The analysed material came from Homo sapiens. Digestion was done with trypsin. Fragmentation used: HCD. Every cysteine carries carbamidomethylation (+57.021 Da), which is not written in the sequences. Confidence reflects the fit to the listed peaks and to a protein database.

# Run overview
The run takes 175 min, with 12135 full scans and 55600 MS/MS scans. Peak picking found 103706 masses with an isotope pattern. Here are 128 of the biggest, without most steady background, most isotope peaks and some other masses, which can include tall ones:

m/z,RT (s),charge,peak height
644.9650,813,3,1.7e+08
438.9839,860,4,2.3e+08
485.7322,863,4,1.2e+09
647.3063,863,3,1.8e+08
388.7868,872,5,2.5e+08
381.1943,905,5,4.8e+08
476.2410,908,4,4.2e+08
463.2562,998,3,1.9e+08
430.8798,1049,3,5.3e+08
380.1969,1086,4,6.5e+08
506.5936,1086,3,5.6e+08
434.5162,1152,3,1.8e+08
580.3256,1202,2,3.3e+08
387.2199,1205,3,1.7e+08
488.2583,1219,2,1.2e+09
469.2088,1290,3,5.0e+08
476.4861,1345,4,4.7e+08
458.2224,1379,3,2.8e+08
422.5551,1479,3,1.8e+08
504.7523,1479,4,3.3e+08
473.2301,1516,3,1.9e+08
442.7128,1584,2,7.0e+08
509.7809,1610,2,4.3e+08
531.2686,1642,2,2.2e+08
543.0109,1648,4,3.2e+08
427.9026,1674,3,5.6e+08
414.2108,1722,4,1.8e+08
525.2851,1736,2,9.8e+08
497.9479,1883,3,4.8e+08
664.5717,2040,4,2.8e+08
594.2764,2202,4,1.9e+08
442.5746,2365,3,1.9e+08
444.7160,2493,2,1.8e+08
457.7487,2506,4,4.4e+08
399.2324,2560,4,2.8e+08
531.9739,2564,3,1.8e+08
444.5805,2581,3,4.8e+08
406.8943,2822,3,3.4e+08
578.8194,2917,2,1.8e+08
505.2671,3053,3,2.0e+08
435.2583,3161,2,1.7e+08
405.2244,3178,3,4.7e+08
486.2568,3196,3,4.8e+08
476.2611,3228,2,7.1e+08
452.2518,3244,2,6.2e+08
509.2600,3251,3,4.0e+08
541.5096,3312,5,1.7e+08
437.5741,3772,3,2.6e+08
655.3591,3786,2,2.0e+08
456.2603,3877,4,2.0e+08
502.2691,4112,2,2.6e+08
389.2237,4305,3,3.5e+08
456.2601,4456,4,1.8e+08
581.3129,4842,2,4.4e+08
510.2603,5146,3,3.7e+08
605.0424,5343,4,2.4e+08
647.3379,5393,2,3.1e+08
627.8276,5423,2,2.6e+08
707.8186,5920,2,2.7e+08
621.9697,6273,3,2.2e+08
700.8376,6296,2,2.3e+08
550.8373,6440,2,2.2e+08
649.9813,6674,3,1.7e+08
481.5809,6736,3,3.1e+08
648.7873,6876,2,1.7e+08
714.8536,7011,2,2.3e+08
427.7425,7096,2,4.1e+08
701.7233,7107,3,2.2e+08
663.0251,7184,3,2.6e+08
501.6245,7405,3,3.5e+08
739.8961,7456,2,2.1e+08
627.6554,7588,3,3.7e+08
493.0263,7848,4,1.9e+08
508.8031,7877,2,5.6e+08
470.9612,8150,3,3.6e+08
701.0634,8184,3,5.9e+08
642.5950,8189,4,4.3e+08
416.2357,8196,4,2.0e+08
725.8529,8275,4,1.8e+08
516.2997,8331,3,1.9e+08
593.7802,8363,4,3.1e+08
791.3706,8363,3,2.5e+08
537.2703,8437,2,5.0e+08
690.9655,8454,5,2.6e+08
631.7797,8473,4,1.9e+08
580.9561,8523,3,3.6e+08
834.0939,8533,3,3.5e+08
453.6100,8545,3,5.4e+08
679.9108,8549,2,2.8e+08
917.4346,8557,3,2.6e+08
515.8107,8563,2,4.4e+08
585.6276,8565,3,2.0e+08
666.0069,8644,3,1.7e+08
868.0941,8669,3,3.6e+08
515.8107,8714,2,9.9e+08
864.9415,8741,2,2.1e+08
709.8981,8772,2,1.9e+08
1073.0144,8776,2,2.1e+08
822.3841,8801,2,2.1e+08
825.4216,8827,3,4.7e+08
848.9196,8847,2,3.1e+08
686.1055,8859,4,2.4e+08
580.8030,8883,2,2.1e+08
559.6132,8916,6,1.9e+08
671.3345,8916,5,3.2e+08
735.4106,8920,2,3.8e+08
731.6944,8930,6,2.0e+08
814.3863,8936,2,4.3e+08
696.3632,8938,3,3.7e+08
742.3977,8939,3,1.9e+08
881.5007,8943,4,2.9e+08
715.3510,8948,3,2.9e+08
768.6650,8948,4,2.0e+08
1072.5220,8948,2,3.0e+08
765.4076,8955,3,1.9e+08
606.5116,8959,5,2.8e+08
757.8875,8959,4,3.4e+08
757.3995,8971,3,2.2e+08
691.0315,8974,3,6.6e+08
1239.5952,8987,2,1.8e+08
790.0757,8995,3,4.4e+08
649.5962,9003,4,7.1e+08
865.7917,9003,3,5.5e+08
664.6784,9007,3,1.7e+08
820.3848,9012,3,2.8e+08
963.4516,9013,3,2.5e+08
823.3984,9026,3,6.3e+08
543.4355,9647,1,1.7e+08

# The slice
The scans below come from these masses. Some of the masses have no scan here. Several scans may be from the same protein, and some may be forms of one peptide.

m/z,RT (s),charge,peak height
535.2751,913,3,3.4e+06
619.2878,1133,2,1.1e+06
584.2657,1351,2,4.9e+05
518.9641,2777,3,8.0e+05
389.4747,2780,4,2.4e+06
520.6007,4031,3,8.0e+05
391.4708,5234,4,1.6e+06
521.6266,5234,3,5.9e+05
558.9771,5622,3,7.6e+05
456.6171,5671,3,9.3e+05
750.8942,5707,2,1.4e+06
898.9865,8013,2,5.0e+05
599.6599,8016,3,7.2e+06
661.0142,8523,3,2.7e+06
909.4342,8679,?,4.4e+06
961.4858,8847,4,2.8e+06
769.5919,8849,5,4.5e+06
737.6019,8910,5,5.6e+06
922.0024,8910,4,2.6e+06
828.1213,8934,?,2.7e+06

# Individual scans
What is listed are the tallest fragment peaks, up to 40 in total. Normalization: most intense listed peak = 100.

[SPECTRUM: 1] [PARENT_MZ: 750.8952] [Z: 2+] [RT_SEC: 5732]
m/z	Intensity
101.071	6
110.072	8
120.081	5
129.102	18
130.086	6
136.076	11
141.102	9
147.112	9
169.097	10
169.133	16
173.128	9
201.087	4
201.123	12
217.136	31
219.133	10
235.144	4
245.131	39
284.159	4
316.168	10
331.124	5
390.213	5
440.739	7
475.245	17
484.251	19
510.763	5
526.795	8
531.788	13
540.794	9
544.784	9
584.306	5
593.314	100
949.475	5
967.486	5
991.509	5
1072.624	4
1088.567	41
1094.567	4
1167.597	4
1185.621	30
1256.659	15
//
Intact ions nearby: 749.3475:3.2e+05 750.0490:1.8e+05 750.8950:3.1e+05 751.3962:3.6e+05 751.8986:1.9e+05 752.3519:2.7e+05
First choice: IMAPPGGRSNITSLS - highly likely
Source protein: Dihydropyrimidinase-related protein 4 (DPYSL4, O14531)
Fragment matches:
  593.31 y12(2+)
  1088.57 y11
  245.13 b2
  217.14 a2
  1185.62 y12
  1256.66 y13
  201.12 y2-H2O
  169.10 int. AP
  219.13 y2
  316.17 b3
  141.10 int. AP-CO
  544.78 y11(2+)
  991.51 y10
  584.31 y12-H2O(2+)
  1094.57 b11
  1167.60 y12-H2O

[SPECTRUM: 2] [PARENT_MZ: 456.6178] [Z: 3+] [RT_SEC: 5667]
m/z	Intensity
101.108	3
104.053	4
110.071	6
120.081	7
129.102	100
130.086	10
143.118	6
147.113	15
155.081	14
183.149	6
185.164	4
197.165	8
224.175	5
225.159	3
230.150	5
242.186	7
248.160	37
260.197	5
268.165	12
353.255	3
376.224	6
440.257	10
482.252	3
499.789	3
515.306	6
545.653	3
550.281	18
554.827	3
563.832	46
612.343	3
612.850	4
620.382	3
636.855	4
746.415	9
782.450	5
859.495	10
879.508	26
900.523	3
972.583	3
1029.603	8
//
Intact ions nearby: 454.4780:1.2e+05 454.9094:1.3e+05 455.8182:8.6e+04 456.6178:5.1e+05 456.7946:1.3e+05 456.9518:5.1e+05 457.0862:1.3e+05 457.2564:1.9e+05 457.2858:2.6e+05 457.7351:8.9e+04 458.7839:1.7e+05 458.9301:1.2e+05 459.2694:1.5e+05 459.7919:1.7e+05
First choice: KLPGIIGRIGDTK - almost certain
Source protein: Histamine N-methyltransferase (HNMT, P50135)
Fragment matches:
  129.10 y1-H2O
  563.83 y11(2+)
  248.16 y2
  147.11 y1
  268.17 int. LPG
  130.09 y1-NH3
  859.50 y8
  746.42 y7
  1029.60 y10
  242.19 b2
  376.22 y11(3+)
  515.31 y10(2+)
  230.15 y2-H2O
  224.18 b2-H2O
  101.11 a1
  972.58 y9
  225.16 b2-NH3
  554.83 y11-H2O(2+)

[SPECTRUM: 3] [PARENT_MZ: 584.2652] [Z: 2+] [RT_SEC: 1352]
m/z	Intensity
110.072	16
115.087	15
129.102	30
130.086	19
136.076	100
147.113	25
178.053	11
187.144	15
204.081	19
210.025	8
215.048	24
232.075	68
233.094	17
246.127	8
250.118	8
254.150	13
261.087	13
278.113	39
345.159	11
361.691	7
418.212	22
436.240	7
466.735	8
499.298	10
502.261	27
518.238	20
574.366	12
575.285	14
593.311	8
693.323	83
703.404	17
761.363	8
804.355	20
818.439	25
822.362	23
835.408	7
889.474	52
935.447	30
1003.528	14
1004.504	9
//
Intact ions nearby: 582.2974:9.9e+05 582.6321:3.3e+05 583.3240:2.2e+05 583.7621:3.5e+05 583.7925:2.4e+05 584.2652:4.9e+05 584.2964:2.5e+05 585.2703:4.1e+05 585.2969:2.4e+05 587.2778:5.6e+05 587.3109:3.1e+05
First choice: ACIEPCTSTK with an M+1 precursor - almost certain
Source protein: Protocadherin-17 (PCDH17, O14917)
Fragment matches:
  693.32 y6
  232.08 b2
  129.10 y1-H2O
  935.45 y8
  147.11 y1
  822.36 y7
  804.36 y7-H2O
  204.08 a2
  130.09 y1-NH3
  345.16 b3
  436.24 y4

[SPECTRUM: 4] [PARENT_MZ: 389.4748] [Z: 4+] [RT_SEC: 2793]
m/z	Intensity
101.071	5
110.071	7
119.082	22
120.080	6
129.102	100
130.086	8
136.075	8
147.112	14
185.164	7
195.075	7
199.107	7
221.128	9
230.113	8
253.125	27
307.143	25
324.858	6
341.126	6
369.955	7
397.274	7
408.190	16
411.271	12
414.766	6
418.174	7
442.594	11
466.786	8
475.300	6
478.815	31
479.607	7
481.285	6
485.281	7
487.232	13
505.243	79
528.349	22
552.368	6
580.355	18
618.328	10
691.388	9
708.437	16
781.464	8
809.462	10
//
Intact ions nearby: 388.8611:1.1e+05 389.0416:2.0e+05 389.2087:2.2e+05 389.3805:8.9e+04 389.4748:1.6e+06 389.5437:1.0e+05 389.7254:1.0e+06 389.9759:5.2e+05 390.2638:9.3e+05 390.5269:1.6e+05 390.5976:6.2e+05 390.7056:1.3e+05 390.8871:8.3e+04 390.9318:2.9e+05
First choice: TQARPVGVKIPTCK - almost certain
Source protein: Activator of 90 kDa heat shock protein ATPase homolog 1 (AHSA1, O95433)
Fragment matches:
  129.10 y1-H2O
  505.24 y4
  253.13 y4(2+)
  307.14 y2
  408.19 y3
  147.11 y1
  487.23 y4-H2O
  442.59 y12(3+)
  618.33 y5
  809.46 b8
  230.11 b2
  781.46 a8
  130.09 y1-NH3
  485.28 y13(3+)
  101.07 immonium Q

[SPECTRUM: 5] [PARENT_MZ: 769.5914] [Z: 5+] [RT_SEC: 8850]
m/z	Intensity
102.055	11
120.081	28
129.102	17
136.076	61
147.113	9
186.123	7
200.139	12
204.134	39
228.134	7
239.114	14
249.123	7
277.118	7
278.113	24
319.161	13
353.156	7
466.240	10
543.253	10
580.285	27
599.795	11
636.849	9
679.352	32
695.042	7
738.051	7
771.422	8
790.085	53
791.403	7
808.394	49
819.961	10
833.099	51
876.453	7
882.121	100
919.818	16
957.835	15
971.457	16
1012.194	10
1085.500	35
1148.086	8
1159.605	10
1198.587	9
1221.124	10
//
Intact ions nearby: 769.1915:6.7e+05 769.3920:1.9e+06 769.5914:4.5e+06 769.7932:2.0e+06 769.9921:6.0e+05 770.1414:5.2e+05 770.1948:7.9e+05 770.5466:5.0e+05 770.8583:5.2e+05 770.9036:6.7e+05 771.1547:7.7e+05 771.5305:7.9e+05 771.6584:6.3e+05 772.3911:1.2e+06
First choice: THNLNVEYNIFEGVECRGAPAVVISQGRVALEDGK with an M+2 precursor - almost certain
Source protein: Dihydropyrimidinase-related protein 4 (DPYSL4, O14531)
Fragment matches:
  882.12 y25(3+)
  136.08 immonium Y
  790.09 y23(3+)
  833.10 y24(3+)
  808.39 b7
  204.13 y2
  1085.50 b9
  679.35 b6
  120.08 immonium F
  580.29 b5
  278.11 int. YN
  129.10 y1-H2O
  919.82 y26(3+)
  971.46 b8
  957.84 y27(3+)
  239.11 b2
  319.16 y3
  200.14 int. NL-CO
  102.06 immonium E
  599.80 b10(2+)
  1159.61 y11
  543.25 b9(2+)
  466.24 b4
  819.96 y16(2+)
  1198.59 b10
  147.11 y1
  636.85 y12(2+)
  695.04 y20(3+)
  738.05 y21(3+)
  353.16 b3
  228.13 int. NL
  277.12 int. FE
  249.12 int. FE-CO
  186.12 y2-H2O

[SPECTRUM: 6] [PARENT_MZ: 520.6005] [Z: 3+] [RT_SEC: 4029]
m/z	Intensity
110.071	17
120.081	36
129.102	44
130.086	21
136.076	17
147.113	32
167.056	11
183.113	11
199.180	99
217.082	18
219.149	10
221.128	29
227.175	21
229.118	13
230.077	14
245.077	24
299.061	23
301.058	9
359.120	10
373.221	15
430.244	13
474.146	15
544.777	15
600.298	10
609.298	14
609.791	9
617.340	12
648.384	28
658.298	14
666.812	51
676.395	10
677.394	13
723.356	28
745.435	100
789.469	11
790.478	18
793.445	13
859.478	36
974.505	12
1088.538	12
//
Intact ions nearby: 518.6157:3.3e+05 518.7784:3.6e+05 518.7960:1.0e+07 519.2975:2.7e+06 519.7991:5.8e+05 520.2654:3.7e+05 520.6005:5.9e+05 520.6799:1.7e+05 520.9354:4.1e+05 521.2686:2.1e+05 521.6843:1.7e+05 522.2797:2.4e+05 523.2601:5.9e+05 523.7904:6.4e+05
First choice: ILDENDNPPRFTK with an M+1 precursor - almost certain
Source protein: Protocadherin-17 (PCDH17, O14917)
Fragment matches:
  745.44 y6
  199.18 a2
  666.81 y11(2+)
  129.10 y1-H2O
  120.08 immonium F
  859.48 y7
  147.11 y1
  723.36 y12(2+)
  648.38 y5
  245.08 int. DE
  130.09 y1-NH3
  227.18 b2
  217.08 int. DE-CO
  544.78 y9(2+)
  373.22 y6(2+)
  474.15 int. DEND
  230.08 int. ND
  609.30 y10(2+)
  658.30 y11-NH3(2+)
  430.24 y7(2+)
  229.12 int. LD
  974.51 y8
  1088.54 y9
  359.12 int. DEN
  600.30 y10-H2O(2+)

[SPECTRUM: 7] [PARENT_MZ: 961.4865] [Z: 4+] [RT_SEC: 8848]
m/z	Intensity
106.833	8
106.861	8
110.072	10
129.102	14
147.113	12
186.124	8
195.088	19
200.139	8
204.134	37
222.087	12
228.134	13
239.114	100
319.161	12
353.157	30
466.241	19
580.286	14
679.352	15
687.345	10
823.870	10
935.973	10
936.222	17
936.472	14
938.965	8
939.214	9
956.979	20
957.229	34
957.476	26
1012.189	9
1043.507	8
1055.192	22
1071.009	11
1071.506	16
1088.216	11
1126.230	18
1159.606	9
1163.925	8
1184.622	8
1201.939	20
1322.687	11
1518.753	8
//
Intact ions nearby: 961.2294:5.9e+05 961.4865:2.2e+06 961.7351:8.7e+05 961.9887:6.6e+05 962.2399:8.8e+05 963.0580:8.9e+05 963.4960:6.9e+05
First choice: THNLNVEYNIFEGVECRGAPAVVISQGRVALEDGK with an M+1 precursor - highly likely; THNLNVEYN(deam)IFEGVECRGAPAVVISQGRVALEDGK - less likely
Either deamidation, or the instrument picked a heavier isotope.
Source protein: Dihydropyrimidinase-related protein 4 (DPYSL4, O14531)
Fragment matches (first sequence):
  239.11 b2
  204.13 y2
  957.23 precursor-NH3(4+) isotope
  353.16 b3
  957.48 precursor-NH3(4+) 2nd isotope
  1055.19 y29(3+)
  956.98 precursor-NH3(4+)
  1201.94 y33(3+)
  466.24 b4
  1126.23 y31(3+)
  936.22 y34(4+) isotope
  679.35 b6
  129.10 y1-H2O
  936.47 y34(4+) 2nd isotope
  580.29 b5
  228.13 int. NL
  319.16 y3
  147.11 y1
  1322.69 y25(2+)
  1088.22 y30(3+)
  110.07 immonium H
  935.97 y34(4+)
  1012.19 y28(3+)
  1159.61 y11
  200.14 int. NL-CO
  1184.62 y23(2+)
  186.12 y2-H2O
  1163.93 y32(3+)

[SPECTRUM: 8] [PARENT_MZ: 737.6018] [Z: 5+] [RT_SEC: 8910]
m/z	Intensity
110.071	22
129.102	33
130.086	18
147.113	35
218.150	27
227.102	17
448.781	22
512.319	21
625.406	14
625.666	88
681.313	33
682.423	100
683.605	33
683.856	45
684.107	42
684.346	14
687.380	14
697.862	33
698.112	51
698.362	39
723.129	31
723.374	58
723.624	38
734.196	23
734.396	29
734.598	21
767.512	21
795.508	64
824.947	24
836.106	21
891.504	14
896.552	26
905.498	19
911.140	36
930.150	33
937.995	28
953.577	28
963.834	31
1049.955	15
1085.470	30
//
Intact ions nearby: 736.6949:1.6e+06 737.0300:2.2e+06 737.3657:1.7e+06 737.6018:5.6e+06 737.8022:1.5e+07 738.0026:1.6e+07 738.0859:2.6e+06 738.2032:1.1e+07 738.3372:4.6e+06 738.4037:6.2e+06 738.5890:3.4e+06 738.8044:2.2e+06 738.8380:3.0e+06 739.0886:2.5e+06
First choice: RLLELGITGPEGHVLSHPEEVEAEAVYRAVTIAK - highly likely
Source protein: Dihydropyrimidinase-related protein 4 (DPYSL4, O14531)
Fragment matches:
  682.42 b6
  625.67 y17(3+)
  795.51 b7
  911.14 y25(3+)
  147.11 y1
  129.10 y1-H2O
  930.15 y26(3+)
  963.83 y27(3+)
  734.40 precursor-NH3(5+) isotope
  953.58 b9
  938.00 y17(2+)
  218.15 y2
  896.55 b8
  824.95 y15(2+)
  734.20 precursor-NH3(5+)
  110.07 immonium H
  448.78 b8(2+)
  767.51 a7
  512.32 b4
  734.60 precursor-NH3(5+) 2nd isotope
  905.50 b17(2+)
  130.09 y1-NH3
  227.10 int. PE
  687.38 b13(2+)
  625.41 b5

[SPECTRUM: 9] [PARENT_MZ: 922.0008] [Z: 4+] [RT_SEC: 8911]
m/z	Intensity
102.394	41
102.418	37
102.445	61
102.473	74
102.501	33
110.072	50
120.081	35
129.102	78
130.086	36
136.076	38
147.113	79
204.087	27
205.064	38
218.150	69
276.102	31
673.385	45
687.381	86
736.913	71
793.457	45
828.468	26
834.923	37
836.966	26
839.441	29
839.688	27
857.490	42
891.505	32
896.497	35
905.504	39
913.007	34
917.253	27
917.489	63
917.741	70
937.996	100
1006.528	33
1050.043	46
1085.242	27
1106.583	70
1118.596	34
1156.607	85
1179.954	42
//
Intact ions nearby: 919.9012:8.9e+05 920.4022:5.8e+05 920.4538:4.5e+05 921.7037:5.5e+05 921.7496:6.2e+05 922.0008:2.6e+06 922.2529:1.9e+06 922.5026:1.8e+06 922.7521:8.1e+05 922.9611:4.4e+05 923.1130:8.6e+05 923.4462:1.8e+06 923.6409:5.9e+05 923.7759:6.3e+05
First choice: RLLELGITGPEGHVLSHPEEVEAEAVYRAVTIAK with an M+1 precursor - about even
Source protein: Dihydropyrimidinase-related protein 4 (DPYSL4, O14531), if the peptide is right
Fragment matches:
  938.00 y17(2+)
  687.38 b13(2+)
  147.11 y1
  129.10 y1-H2O
  736.91 b14(2+)
  1106.58 y20(2+)
  917.74 precursor-NH3(4+) isotope
  218.15 y2
  917.49 precursor-NH3(4+)
  110.07 immonium H
  1050.04 y19(2+)
  793.46 b15(2+)
  1179.95 b33(3+)
  905.50 b17(2+)
  136.08 immonium Y
  130.09 y1-NH3
  896.50 b17-H2O(2+)
  1118.60 b31(3+)
  1006.53 y18(2+)
  917.25 precursor-H2O(4+)
  836.97 b16(2+)

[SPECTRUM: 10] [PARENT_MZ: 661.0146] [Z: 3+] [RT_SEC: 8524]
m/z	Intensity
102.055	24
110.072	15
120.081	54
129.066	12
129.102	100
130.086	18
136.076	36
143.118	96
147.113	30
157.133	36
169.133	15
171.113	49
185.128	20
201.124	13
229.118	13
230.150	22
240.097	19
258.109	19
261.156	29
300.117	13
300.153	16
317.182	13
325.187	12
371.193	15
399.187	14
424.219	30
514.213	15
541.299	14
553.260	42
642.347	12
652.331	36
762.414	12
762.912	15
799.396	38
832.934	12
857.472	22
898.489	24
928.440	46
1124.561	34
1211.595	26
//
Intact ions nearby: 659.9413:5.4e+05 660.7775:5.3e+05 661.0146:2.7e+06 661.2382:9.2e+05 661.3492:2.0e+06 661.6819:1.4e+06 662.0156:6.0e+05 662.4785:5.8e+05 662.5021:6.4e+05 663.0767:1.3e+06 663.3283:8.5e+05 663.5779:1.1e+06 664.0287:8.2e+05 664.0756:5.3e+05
First choice: GLEQLTKSPVEFVEYNK - almost certain
Source protein: 1-phosphatidylinositol 4,5-bisphosphate phosphodiesterase beta-1 (PLCB1, Q9NQ66)
Fragment matches:
  129.10 y1-H2O
  143.12 a2
  120.08 immonium F
  171.11 b2
  928.44 y7
  553.26 y4
  799.40 y6
  136.08 immonium Y
  652.33 y5
  1124.56 y9
  147.11 y1
  424.22 y3
  261.16 y2
  1211.60 y10
  102.06 immonium E
  857.47 b8
  230.15 int. TK
  240.10 int. EQ-H2O
  258.11 int. EQ
  130.09 y1-NH3
  300.15 b3
  371.19 int. LEQ
  541.30 b5
  201.12 int. VE-CO
  317.18 int. TKS
  229.12 int. VE
  832.93 y14-NH3(2+)
  642.35 b6

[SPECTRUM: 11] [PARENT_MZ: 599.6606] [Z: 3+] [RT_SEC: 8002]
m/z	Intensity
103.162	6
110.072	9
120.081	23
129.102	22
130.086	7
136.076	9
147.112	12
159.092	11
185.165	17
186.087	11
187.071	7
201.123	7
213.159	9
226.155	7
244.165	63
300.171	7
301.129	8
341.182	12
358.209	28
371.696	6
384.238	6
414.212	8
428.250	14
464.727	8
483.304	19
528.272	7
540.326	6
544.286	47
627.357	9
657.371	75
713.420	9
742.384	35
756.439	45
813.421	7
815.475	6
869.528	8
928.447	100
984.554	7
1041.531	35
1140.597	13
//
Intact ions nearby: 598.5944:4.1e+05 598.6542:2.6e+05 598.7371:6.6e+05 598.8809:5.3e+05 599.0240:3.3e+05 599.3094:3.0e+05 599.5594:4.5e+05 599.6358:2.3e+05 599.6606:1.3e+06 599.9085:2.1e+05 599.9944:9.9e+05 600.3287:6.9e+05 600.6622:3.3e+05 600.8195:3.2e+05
First choice: GRVAVGSDADLVIWNPK - almost certain
Source protein: Dihydropyrimidinase-related protein 4 (DPYSL4, O14531)
Fragment matches:
  928.45 b10
  657.37 y5
  244.17 y2
  544.29 y4
  756.44 y6
  742.38 b8
  1041.53 b11
  358.21 y3
  129.10 y1-H2O
  483.30 b5
  185.17 int. LV-CO
  1140.60 b12
  147.11 y1
  341.18 y3-NH3
  159.09 immonium W
  213.16 int. LV
  627.36 b7
  464.73 b10(2+)
  869.53 y7
  301.13 int. WN
  414.21 int. IWN
  226.16 y2-H2O
  130.09 y1-NH3
  813.42 b9
  300.17 int. IW
  984.55 y8
  187.07 int. DA
  384.24 b4
  540.33 b6
  371.70 b8(2+)

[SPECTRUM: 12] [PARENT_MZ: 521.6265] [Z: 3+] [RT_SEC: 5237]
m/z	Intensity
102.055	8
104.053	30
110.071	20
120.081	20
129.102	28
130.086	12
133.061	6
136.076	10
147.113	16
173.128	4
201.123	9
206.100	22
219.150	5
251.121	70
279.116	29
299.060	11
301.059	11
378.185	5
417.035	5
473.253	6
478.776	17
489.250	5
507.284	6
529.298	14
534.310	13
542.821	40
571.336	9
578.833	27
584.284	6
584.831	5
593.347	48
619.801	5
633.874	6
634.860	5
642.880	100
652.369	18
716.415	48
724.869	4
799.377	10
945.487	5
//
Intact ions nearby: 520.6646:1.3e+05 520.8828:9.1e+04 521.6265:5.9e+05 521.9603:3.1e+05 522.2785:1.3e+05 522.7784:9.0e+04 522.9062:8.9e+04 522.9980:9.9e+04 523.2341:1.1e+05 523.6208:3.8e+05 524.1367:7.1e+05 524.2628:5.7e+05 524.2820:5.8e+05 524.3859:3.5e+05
First choice: MFVTPGAGRFVPRK - highly likely
Source protein: Dihydropyrimidinase-related protein 4 (DPYSL4, O14531)
Fragment matches:
  642.88 y12(2+)
  251.12 a2
  593.35 y11(2+)
  716.42 y13(2+)
  542.82 y10(2+)
  104.05 immonium M
  279.12 b2
  129.10 y1-H2O
  120.08 immonium F
  147.11 y1
  534.31 y10-NH3(2+)
  130.09 y1-NH3
  201.12 int. VT
  633.87 y12-H2O(2+)
  584.83 y11-NH3(2+)
  378.19 b3
  173.13 int. VT-CO

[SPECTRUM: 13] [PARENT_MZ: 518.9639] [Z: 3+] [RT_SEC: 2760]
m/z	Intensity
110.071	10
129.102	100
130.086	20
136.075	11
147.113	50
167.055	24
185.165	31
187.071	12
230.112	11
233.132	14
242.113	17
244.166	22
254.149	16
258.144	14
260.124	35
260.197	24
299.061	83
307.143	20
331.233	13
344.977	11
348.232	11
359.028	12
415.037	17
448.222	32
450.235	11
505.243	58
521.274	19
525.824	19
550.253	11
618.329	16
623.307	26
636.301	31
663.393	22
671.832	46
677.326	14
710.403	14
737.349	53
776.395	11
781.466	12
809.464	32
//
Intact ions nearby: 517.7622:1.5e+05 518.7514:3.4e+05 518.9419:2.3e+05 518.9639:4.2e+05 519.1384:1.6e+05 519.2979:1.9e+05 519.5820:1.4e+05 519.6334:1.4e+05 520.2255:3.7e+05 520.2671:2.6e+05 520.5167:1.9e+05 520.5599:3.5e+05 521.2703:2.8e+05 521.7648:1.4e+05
Same neutral mass as scan 4, in a different charge state. Recurring here: that scan's b2, b8, y1, y2, y4 and y5.
First choice: TQARPVGVKIPTCK - almost certain
Source protein: Activator of 90 kDa heat shock protein ATPase homolog 1 (AHSA1, O95433)
Fragment matches:
  129.10 y1-H2O
  505.24 y4
  147.11 y1
  809.46 b8
  663.39 y12(2+)
  130.09 y1-NH3
  307.14 y2
  525.82 b10(2+)
  254.15 int. PVG
  618.33 y5
  710.40 b7
  781.47 a8
  230.11 b2
Likely interfering peptide: EGITDAATMK (2+, m/z 518.75): b2 187.07, y4 450.24, y5 521.27, y6 636.30, y7 737.35

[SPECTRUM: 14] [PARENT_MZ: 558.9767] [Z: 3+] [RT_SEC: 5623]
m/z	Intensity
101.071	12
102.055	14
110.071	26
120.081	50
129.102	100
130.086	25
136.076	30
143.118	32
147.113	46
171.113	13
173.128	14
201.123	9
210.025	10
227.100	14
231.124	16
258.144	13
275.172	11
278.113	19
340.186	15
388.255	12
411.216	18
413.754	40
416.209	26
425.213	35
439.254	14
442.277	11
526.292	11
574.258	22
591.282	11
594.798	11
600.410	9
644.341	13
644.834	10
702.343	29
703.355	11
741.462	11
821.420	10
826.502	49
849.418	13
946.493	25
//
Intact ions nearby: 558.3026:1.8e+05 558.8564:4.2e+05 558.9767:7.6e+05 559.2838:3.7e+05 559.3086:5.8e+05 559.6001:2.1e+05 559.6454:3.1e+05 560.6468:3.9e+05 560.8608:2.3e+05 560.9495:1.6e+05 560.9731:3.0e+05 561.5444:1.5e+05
First choice: SRGDGTKFPELVIQK - almost certain
Source protein: Protocadherin-17 (PCDH17, O14917)
Fragment matches:
  129.10 y1-H2O
  120.08 immonium F
  826.50 y7
  147.11 y1
  413.75 y7(2+)
  425.21 b8(2+)
  702.34 b7
  416.21 b8-H2O(2+)
  130.09 y1-NH3
  574.26 b6
  340.19 int. PEL
  102.06 immonium E
  439.25 int. PELV
  227.10 int. PE
  849.42 b8
  644.34 b12(2+)
  258.14 y2-NH3
  101.07 immonium Q
  388.26 y3
  275.17 y2
  594.80 b11(2+)
  821.42 a8
  600.41 y5

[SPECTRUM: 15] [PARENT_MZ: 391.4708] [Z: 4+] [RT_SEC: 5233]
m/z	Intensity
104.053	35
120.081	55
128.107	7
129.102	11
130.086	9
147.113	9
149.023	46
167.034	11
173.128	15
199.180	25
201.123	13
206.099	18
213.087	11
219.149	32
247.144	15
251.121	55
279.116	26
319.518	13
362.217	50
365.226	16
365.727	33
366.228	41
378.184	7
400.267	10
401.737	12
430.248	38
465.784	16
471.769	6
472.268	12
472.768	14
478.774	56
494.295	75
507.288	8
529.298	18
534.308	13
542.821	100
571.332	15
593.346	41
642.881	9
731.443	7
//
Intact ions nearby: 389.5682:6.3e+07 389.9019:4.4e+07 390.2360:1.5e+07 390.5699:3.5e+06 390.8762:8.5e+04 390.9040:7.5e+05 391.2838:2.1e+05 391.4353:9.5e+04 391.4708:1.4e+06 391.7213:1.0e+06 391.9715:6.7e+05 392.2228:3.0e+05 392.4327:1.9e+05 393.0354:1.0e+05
The same neutral mass as scan 12, in a different charge state and at about the same time. The peaks in common include scan 12's b2, b3, y1, y10(2+), y11(2+) and y12(2+).
First choice: MFVTPGAGRFVPRK - almost certain
Source protein: Dihydropyrimidinase-related protein 4 (DPYSL4, O14531)
Fragment matches:
  542.82 y10(2+)
  494.30 y9(2+)
  120.08 immonium F
  251.12 a2
  362.22 y10(3+)
  593.35 y11(2+)
  104.05 immonium M
  219.15 int. FV-CO
  279.12 b2
  465.78 y8(2+)
  247.14 int. FV
  173.13 int. VT-CO
  534.31 y10-NH3(2+)
  201.12 int. VT
  129.10 y1-H2O
  400.27 y3
  147.11 y1
  642.88 y12(2+)
  130.09 y1-NH3
  378.18 b3

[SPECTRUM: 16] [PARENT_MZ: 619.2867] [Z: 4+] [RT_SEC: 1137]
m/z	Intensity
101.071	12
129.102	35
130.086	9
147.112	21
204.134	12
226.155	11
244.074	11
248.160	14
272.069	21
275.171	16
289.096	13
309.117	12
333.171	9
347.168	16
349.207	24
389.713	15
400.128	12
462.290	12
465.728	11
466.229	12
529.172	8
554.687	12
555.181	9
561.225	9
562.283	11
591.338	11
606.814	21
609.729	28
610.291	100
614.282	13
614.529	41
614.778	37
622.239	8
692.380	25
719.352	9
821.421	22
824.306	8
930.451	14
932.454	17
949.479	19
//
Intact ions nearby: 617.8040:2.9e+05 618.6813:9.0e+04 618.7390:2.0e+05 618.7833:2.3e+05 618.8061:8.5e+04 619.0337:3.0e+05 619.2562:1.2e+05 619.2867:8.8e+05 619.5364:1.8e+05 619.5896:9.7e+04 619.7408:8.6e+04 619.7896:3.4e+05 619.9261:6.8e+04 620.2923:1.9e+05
First choice: unidentified

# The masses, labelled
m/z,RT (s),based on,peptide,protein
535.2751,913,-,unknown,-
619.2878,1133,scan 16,unknown,-
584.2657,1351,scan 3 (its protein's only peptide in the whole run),ACIEPCTSTK with an M+1 precursor,PCDH17 (rests on one peptide)
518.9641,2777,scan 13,TQARPVGVKIPTCK,AHSA1
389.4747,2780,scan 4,TQARPVGVKIPTCK,AHSA1
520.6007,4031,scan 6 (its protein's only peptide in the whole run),ILDENDNPPRFTK with an M+1 precursor,PCDH17 (rests on one peptide)
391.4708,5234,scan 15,MFVTPGAGRFVPRK,DPYSL4
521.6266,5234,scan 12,MFVTPGAGRFVPRK,DPYSL4
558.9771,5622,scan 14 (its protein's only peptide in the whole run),SRGDGTKFPELVIQK,PCDH17 (rests on one peptide)
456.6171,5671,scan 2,KLPGIIGRIGDTK,HNMT
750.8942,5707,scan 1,IMAPPGGRSNITSLS,DPYSL4
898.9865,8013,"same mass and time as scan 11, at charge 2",GRVAVGSDADLVIWNPK,DPYSL4
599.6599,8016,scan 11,GRVAVGSDADLVIWNPK,DPYSL4
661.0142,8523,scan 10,GLEQLTKSPVEFVEYNK,PLCB1
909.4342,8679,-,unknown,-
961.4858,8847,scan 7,THNLNVEYNIFEGVECRGAPAVVISQGRVALEDGK with an M+1 precursor,DPYSL4
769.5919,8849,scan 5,THNLNVEYNIFEGVECRGAPAVVISQGRVALEDGK with an M+2 precursor,DPYSL4
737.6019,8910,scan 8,RLLELGITGPEGHVLSHPEEVEAEAVYRAVTIAK,DPYSL4
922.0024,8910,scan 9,RLLELGITGPEGHVLSHPEEVEAEAVYRAVTIAK with an M+1 precursor (uncertain),"DPYSL4, if the peptide is right"
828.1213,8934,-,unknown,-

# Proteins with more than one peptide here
- Scans 1, 5, 7, 8, 11, 12 and 15: 5 peptides of Dihydropyrimidinase-related protein 4 (DPYSL4, O14531). These scans cover residues 211-244, 399-415, 424-472 and 558-572 of its 572 residues. Scan 9 may belong here too.
- Scans 3, 6 and 14: 3 peptides of Protocadherin-17 (PCDH17, O14917). These scans cover residues 185-199, 462-474 and 1042-1051 of its 1159 residues.